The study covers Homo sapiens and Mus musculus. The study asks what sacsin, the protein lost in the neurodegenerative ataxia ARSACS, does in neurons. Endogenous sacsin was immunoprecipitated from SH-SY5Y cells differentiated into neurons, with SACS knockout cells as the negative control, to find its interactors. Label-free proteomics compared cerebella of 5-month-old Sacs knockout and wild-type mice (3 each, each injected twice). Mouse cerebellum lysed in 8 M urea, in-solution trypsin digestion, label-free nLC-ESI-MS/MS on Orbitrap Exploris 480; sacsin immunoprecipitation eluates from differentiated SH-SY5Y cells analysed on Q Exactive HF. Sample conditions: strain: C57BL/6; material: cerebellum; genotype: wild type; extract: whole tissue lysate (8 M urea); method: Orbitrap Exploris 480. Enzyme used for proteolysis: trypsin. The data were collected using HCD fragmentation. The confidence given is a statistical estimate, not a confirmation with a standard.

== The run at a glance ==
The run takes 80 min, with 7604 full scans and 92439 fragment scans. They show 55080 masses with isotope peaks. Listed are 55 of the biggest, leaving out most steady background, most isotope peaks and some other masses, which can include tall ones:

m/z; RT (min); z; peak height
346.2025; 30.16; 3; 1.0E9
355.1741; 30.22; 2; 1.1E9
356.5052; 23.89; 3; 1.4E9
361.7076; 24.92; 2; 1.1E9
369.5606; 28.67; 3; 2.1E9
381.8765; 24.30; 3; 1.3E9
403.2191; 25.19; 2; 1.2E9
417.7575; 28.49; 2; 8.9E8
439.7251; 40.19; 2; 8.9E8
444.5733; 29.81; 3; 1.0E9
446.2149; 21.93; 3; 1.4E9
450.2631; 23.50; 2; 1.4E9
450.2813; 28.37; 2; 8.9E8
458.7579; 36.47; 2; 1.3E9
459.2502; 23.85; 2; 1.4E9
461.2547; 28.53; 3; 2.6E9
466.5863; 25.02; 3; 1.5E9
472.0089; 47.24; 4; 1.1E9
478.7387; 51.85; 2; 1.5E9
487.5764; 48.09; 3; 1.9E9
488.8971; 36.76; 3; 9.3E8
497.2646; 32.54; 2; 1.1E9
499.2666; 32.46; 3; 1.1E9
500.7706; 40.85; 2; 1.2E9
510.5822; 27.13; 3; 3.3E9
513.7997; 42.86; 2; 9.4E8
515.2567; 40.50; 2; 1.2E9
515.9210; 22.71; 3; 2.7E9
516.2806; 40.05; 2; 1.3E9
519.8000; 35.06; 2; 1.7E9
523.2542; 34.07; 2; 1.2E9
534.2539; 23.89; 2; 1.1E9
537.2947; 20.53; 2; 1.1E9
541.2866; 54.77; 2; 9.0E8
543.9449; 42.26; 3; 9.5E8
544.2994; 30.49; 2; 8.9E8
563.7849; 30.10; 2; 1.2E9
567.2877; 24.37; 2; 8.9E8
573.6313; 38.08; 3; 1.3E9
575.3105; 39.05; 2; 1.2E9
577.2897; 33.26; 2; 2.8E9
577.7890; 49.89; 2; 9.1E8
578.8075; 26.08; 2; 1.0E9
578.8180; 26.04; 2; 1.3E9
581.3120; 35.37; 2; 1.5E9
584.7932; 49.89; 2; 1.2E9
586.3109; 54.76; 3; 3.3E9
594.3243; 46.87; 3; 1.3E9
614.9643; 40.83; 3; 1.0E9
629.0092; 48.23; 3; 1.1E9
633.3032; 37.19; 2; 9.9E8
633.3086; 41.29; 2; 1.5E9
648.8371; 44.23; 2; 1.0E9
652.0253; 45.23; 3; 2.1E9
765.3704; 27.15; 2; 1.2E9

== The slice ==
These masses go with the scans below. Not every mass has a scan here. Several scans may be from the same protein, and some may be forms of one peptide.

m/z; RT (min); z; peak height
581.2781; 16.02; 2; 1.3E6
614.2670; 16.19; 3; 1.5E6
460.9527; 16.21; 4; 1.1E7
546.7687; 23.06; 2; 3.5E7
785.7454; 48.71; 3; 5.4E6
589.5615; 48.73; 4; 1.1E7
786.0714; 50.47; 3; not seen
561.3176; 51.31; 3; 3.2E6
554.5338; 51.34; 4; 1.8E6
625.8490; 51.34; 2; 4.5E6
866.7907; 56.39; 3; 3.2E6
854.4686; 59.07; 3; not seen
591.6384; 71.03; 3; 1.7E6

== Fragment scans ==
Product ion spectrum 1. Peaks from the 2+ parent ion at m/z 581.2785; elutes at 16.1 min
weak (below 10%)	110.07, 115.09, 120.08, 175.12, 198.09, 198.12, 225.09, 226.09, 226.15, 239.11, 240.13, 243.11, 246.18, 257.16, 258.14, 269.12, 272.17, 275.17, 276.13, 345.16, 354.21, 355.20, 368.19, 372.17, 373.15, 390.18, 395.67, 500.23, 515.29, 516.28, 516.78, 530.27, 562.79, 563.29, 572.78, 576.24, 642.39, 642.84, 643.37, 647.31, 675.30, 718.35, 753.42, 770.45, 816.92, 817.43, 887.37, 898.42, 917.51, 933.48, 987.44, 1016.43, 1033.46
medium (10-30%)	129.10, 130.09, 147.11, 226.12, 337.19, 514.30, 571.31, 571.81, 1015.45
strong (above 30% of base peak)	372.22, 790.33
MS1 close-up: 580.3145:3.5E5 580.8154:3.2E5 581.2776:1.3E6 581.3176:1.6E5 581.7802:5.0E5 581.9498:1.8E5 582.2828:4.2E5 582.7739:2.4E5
Proposed sequence: C(+57.02)RMQVDPQK
Certainty: firm
From: Solute carrier family 25 member 3 (Slc25a3, Q8VEM8)
Explained peaks:
129.10  y1-H2O
130.09  y1-NH3
147.11  y1
198.12  internal PQ-CO
226.12  internal PQ
257.16  y2-H2O
258.14  y2-NH3
275.17  y2
354.21  y3-H2O
355.20  y3-NH3
372.22  y3
395.67  b6(2+)
576.24  b4
647.31  a5
675.30  b5
790.33  b6
1015.45  b8

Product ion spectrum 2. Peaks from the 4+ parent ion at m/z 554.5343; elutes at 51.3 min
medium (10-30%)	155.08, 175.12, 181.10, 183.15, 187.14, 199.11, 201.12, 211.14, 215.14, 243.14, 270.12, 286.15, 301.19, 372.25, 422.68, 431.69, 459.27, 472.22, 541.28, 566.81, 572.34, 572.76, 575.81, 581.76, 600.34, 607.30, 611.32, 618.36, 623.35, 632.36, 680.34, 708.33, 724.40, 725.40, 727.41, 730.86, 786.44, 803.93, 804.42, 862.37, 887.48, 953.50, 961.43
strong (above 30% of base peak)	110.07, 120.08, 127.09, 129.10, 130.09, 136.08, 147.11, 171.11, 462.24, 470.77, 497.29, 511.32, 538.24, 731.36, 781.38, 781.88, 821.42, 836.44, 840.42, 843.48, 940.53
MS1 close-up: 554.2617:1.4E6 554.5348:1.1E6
Proposed sequence: M(+15.99)DDQRVTVNSLPGFQPIGPK
Certainty: firm
From: Purkinje cell protein 2 (Pcp2, P12660)
Explained peaks:
120.08  imm(F)
129.10  y1-H2O
130.09  y1-NH3
147.11  y1
301.19  y3
422.68  b7-H2O(2+)
431.69  b7(2+)
470.77  y9(2+)
472.22  b8-H2O(2+)
511.32  y5
538.24  b9(2+)
572.76  b10-H2O(2+)
581.76  b10(2+)
786.44  y7
843.48  y8
862.37  b7
940.53  y9
961.43  b8

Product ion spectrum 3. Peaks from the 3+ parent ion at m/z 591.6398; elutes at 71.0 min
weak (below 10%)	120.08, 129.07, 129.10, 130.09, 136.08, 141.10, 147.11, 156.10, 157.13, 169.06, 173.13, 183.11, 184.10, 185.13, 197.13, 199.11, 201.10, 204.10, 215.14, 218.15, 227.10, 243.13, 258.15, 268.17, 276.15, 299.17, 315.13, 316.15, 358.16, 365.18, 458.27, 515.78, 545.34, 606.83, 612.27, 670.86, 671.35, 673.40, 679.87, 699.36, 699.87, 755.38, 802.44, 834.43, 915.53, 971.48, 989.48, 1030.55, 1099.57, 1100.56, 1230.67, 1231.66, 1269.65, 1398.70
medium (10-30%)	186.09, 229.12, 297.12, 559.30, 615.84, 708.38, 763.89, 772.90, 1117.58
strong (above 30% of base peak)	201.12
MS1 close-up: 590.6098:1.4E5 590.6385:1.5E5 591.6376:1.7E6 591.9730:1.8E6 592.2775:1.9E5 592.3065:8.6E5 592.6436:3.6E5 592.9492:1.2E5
Proposed sequence: DLEGQLSDLEQRLEK
Certainty: firm
From: Homer protein homolog 1 (Homer1, Q9Z2Y3)
Explained peaks:
129.10  y1-H2O
130.09  y1-NH3
147.11  y1
186.09  internal GQ
201.12  a2
215.14  internal LE-CO
229.12  b2
243.13  internal LE
258.15  y2-H2O
276.15  y2
297.12  internal EGQ-H2O
299.17  internal GQL
315.13  internal EGQ
316.15  internal LSD
358.16  b3
458.27  y7(2+)
515.78  y8(2+)
545.34  y4
559.30  y9(2+)
606.83  y10-H2O(2+)
615.84  y10(2+)
670.86  y11-H2O(2+)
671.35  y11-NH3(2+)
673.40  y5
679.87  y11(2+)
699.87  y12-NH3(2+)
708.38  y12(2+)
763.89  y13-H2O(2+)
772.90  y13(2+)
802.44  y6
915.53  y7
971.48  b9
1030.55  y8
1099.57  y9-H2O
1100.56  y9-NH3
1117.58  y9
1230.67  y10

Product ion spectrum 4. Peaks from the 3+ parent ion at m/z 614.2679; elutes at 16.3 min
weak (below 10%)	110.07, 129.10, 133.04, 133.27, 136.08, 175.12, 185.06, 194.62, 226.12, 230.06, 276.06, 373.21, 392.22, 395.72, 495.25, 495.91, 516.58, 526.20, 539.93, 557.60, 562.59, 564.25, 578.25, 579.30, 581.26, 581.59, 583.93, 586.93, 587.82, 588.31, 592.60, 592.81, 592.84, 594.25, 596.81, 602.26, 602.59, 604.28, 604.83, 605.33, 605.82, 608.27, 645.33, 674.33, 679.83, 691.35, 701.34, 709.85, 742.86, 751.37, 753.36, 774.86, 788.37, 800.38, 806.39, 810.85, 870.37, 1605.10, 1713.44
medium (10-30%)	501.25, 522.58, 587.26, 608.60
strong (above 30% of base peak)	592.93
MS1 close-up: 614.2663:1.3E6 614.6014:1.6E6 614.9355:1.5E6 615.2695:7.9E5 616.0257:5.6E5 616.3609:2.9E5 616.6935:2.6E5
Proposed sequence: C(+57.02)DM(+15.99)EDERVVSSERGR
Certainty: firm
From: Ras-related protein Rab-3A (Rab3a, P63011)
Explained peaks:
133.04  a1
175.12  y1
194.62  y3(2+)
276.06  b2
395.72  y7(2+)
522.58  y13(3+)
526.20  b8(2+)
579.30  y10-NH3(2+)
587.82  y10(2+)
592.93  precursor-CH4SO(3+)
608.27  precursor-H2O(3+)
608.60  precursor-NH3(3+)
645.33  y11(2+)
674.33  y6-NH3
691.35  y6
701.34  y12-NH3(2+)
709.85  y12(2+)
774.86  y13-NH3(2+)

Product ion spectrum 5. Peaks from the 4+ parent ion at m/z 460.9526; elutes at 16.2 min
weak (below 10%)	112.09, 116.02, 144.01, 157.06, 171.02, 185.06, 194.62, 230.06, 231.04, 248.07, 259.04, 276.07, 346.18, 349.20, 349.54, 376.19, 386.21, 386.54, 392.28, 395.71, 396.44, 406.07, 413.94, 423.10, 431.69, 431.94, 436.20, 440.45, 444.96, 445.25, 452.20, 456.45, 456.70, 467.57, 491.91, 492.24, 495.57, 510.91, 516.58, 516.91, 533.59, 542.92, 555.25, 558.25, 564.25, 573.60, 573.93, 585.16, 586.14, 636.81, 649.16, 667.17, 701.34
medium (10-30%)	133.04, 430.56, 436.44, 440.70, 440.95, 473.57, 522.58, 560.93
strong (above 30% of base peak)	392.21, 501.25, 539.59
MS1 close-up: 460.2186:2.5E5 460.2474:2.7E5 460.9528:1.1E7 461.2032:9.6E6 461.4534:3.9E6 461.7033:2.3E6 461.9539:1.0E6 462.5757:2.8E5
The same neutral mass as scan 4, in a different charge state and at about the same time. The peaks in common include scan 4's b2, y3(2+), y7(2+) and y13(3+).
Proposed sequence: C(+57.02)DM(+15.99)EDERVVSSERGR
Certainty: firm
From: Ras-related protein Rab-3A (Rab3a, P63011)
Explained peaks:
112.09  imm(R-NH3)
133.04  a1
194.62  y3(2+)
248.07  a2
276.07  b2
346.18  y6(2+)
349.20  y9(3+)
392.21  y10(3+)
395.71  y7(2+)
423.10  b3
430.56  y11(3+)
444.96  precursor-CH4SO(4+)
445.25  y8(2+)
456.45  precursor-H2O(4+)
456.70  precursor-NH3(4+)
473.57  y12(3+)
522.58  y13(3+)
560.93  y14(3+)
636.81  y11-NH3(2+)
649.16  b5-H2O
667.17  b5
701.34  y12-NH3(2+)

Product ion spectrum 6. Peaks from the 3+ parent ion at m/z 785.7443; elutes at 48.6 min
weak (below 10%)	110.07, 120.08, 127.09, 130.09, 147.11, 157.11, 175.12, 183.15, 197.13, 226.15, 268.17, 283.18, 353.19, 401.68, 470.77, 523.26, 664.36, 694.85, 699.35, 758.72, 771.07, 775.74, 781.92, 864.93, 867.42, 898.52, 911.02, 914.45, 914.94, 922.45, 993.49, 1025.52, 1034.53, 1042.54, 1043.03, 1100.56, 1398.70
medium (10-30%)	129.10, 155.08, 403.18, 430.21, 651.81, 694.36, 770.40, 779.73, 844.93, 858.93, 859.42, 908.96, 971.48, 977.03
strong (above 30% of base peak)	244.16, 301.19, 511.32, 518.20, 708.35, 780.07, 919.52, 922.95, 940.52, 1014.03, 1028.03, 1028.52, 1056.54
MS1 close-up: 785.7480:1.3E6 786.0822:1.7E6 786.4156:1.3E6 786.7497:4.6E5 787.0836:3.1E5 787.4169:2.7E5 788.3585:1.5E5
Relative to scan 2, the neutral mass is about 140.10 Da heavier. Shared peaks include scan 2's y1, y3, y5, y9 and y9(2+). Shifted by that mass, divided by the ion's charge: scan 2's b10(2+) to 651.81 (b11(2+) here).
Proposed sequence: RMDDQRVTVNSLPGFQPIGPK
Certainty: firm
From: Purkinje cell protein 2 (Pcp2, P12660)
Explained peaks:
120.08  imm(F)
127.09  internal PG-CO
129.10  y1-H2O
130.09  y1-NH3
147.11  y1
155.08  internal PG
226.15  y2-H2O
244.16  y2
268.17  internal LPG
283.18  y3-H2O
301.19  y3
401.68  b6(2+)
403.18  b3
430.21  internal PGFQ
470.77  y9(2+)
511.32  y5
518.20  b4
651.81  b11(2+)
699.35  b12-H2O(2+)
708.35  b12(2+)
780.07  precursor-NH3(3+)
858.93  b15(2+)
914.45  b16-NH3(2+)
919.52  y17(2+)
922.95  b16(2+)
940.52  y9
971.48  b17(2+)
977.03  y18(2+)
1028.03  b18(2+)
1028.52  b18(2+)+i
1034.53  y19(2+)
1056.54  b19(2+)

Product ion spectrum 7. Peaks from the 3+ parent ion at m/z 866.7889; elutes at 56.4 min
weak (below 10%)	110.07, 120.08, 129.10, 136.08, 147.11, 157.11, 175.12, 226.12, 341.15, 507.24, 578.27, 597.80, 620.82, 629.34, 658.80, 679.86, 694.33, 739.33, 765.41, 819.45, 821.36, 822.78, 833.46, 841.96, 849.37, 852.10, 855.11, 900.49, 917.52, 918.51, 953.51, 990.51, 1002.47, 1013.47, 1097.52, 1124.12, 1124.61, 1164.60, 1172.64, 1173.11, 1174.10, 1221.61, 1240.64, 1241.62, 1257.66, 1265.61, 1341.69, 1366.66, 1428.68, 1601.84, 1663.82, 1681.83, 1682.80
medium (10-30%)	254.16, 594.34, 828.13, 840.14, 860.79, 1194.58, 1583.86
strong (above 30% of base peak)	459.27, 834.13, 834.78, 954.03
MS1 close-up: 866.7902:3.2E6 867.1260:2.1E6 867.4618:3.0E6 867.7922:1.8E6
Proposed sequence: RPGTLS(+79.97)PQPLLTPQDPAALSFRR
Certainty: fair
Alternative assignments: RPGT(+79.97)LSPQPLLTPQDPAALSFRR (speculative)
Too few site-determining ions to place the modification firmly.
From: Purkinje cell protein 2 (Pcp2, P12660)
Explained peaks, assuming the first:
120.08  imm(F)
157.11  y1-H2O
175.12  y1
226.12  internal PQ
254.16  b2
341.15  internal PQD
459.27  y8(2+)
594.34  b6-H3PO4
620.82  b11(2+)
629.34  y11(2+)
679.86  y12(2+)
819.45  b8-H3PO4
834.13  precursor-H3PO4(3+)
860.79  precursor-H2O(3+)
900.49  y8-NH3
917.52  y8
954.03  y17(2+)
1124.12  y21-H3PO4(2+)
1164.60  y21-NH3(2+)
1172.64  y22-H3PO4(2+)
1173.11  y21(2+)
1221.61  y22(2+)
1240.64  b11
1257.66  y11
1341.69  b12
1583.86  b15-H3PO4
1663.82  b15-H2O
1681.83  b15

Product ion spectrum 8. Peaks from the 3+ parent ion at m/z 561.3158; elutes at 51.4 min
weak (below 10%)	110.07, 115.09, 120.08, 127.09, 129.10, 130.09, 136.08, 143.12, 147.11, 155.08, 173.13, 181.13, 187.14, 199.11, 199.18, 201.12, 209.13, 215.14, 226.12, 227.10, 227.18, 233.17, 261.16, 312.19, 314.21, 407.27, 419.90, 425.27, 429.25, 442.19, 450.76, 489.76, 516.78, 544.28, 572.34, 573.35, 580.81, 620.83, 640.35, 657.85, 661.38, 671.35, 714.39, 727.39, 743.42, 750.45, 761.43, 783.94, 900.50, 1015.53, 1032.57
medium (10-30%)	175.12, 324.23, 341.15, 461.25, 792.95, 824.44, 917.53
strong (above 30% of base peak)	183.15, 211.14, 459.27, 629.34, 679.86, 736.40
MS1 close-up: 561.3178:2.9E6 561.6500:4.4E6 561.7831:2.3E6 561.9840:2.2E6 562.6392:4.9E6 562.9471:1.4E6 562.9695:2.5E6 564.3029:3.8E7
Proposed sequence: PLLTPQDPAALSFRR
Certainty: firm
From: Purkinje cell protein 2 (Pcp2, P12660)
Explained peaks:
120.08  imm(F)
173.13  internal LS-CO
175.12  y1
183.15  a2
187.14  internal LT-CO
199.11  internal TP
199.18  internal LL-CO
201.12  internal LS
211.14  b2
215.14  internal LT
226.12  internal PQ
227.18  internal LL
312.19  internal LTP
324.23  b3
341.15  internal PQD
407.27  b4-H2O
425.27  b4
442.19  internal TPQD
450.76  y8-NH3(2+)
459.27  y8(2+)
516.78  y9(2+)
580.81  y10(2+)
620.83  y11-NH3(2+)
629.34  y11(2+)
661.38  y5-NH3
671.35  y12-NH3(2+)
679.86  y12(2+)
727.39  y13-H2O(2+)
736.40  y13(2+)
783.94  y14-H2O(2+)
792.95  y14(2+)
900.50  y8-NH3
917.53  y8
1015.53  y9-NH3

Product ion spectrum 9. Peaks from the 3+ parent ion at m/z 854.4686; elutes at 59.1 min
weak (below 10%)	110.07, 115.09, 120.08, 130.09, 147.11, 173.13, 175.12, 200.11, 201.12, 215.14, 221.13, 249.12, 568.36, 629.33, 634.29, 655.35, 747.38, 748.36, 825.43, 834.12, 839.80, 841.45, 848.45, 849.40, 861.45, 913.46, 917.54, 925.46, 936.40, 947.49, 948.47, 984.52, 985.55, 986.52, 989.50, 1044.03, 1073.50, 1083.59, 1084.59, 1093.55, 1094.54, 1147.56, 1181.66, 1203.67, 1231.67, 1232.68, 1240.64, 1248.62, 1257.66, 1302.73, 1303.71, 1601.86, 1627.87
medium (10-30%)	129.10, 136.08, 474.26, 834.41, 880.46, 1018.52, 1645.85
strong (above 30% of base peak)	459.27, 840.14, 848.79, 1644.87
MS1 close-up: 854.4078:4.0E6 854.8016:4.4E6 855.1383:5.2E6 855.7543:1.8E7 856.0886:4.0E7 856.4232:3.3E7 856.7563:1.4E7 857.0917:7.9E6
Proposed sequence: (+43.01)-RPGTLSPQPLLTPQDPAALSFRR
Certainty: speculative
From: Purkinje cell protein 2 (Pcp2, P12660), if the peptide is right
Explained peaks:
120.08  imm(F)
173.13  internal LS-CO
175.12  y1
200.11  b1
201.12  internal LS
215.14  internal TL
459.27  y8(2+)
629.33  y11(2+)
655.35  b6
848.45  precursor-H2O(3+)
848.79  precursor-NH3(3+)
880.46  b8
917.54  y8
1181.66  y22(2+)
1203.67  b11
1240.64  y11-NH3
1257.66  y11
1627.87  b15-NH3
1644.87  b15

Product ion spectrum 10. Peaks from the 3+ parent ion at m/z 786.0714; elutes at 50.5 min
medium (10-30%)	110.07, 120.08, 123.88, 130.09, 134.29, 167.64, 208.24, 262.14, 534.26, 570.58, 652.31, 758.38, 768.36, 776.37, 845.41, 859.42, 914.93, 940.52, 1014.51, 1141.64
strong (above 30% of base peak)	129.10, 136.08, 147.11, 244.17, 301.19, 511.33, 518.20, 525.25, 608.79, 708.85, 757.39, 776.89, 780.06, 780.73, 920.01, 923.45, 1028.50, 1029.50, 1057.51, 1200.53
Against scan 6, the neutral mass is about 0.98 Da heavier. Shared peaks include scan 6's b4, y1, y2, y3, y5 and y9. Moved by the same mass, divided by the ion's charge: that scan's b11(2+) to 652.31, b12(2+) to 708.85, b15(2+) to 859.42, b16(2+) to 923.45, y17(2+) to 920.01.
Proposed sequence: RMDDQRVTVN(+0.98)SLPGFQPIGPK
Certainty: good
Alternative assignments: RMDDQ(+0.98)RVTVNSLPGFQPIGPK (speculative)
Too few site-determining ions to place the modification firmly.
From: Purkinje cell protein 2 (Pcp2, P12660)
Explained peaks, assuming the first:
120.08  imm(F)
129.10  y1-H2O
130.09  y1-NH3
147.11  y1
244.17  y2
301.19  y3
511.33  y5
518.20  b4
608.79  b10(2+)
652.31  b11(2+)
708.85  b12(2+)
780.06  precursor-H2O(3+)
859.42  b15(2+)
914.93  b16-NH3(2+)
920.01  y17(2+)
923.45  b16(2+)
940.52  y9

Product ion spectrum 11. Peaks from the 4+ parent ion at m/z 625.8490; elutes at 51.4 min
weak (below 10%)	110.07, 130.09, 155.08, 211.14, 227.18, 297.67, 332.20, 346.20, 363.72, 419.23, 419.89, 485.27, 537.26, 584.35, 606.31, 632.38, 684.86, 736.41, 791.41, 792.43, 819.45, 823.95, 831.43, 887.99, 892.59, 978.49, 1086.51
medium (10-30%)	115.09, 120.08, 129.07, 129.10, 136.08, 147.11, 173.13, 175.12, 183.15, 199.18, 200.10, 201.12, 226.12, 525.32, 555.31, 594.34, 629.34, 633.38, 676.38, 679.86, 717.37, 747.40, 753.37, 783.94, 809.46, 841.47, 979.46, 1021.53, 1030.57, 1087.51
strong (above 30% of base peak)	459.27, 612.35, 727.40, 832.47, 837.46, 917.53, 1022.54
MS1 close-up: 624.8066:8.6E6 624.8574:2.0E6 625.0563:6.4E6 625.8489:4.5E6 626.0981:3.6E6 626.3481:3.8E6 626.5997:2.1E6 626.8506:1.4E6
Proposed sequence: RPGTLSPQPLLT(-18.01)PQDPAALSFRR
Certainty: speculative
From: Purkinje cell protein 2 (Pcp2, P12660), if the peptide is right
Explained peaks:
120.08  imm(F)
155.08  internal PG
173.13  internal LS-CO
175.12  y1
183.15  internal PL-CO
199.18  internal LL-CO
201.12  internal LS
211.14  internal PL
226.12  internal PQ
227.18  internal LL
297.67  b6-H2O(2+)
346.20  b7-H2O(2+)
419.23  b8(2+)
419.89  y11(3+)
459.27  y8(2+)
485.27  y13(3+)
525.32  b5
555.31  y15(3+)
584.35  a6
594.34  b6-H2O
612.35  b6
629.34  y11(2+)
727.40  y13(2+)
783.94  y14(2+)
792.43  b15(2+)
809.46  a8
819.45  b8-H2O
823.95  y15-NH3(2+)
832.47  y15(2+)
837.46  b8
887.99  y16-NH3(2+)
917.53  y8
1030.57  b10-NH3

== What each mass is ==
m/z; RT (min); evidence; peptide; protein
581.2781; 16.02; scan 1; C(+57.02)RMQVDPQK; Slc25a3
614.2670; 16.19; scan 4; C(+57.02)DM(+15.99)EDERVVSSERGR; Rab3a
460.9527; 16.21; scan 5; C(+57.02)DM(+15.99)EDERVVSSERGR; Rab3a
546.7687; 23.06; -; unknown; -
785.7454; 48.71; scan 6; RMDDQRVTVNSLPGFQPIGPK; Pcp2
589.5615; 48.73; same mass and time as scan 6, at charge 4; RMDDQRVTVNSLPGFQPIGPK; Pcp2
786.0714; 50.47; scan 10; RMDDQRVTVN(+0.98)SLPGFQPIGPK (site uncertain); Pcp2
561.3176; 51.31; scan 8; PLLTPQDPAALSFRR; Pcp2
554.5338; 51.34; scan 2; M(+15.99)DDQRVTVNSLPGFQPIGPK; Pcp2
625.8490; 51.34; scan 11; RPGTLSPQPLLT(-18.01)PQDPAALSFRR (only a guess); Pcp2, if the peptide is right
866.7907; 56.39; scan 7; RPGTLS(+79.97)PQPLLTPQDPAALSFRR (site uncertain); Pcp2
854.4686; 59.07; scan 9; (+43.01)-RPGTLSPQPLLTPQDPAALSFRR (only a guess); Pcp2, if the peptide is right
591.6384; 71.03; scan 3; DLEGQLSDLEQRLEK; Homer1

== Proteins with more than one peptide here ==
- Scans 2, 6, 7, 8 and 10: 4 peptides of Purkinje cell protein 2 (Pcp2, P12660). These scans cover residues 61-81 and 87-109 of its 120 residues. Scans 9 and 11 may belong here too.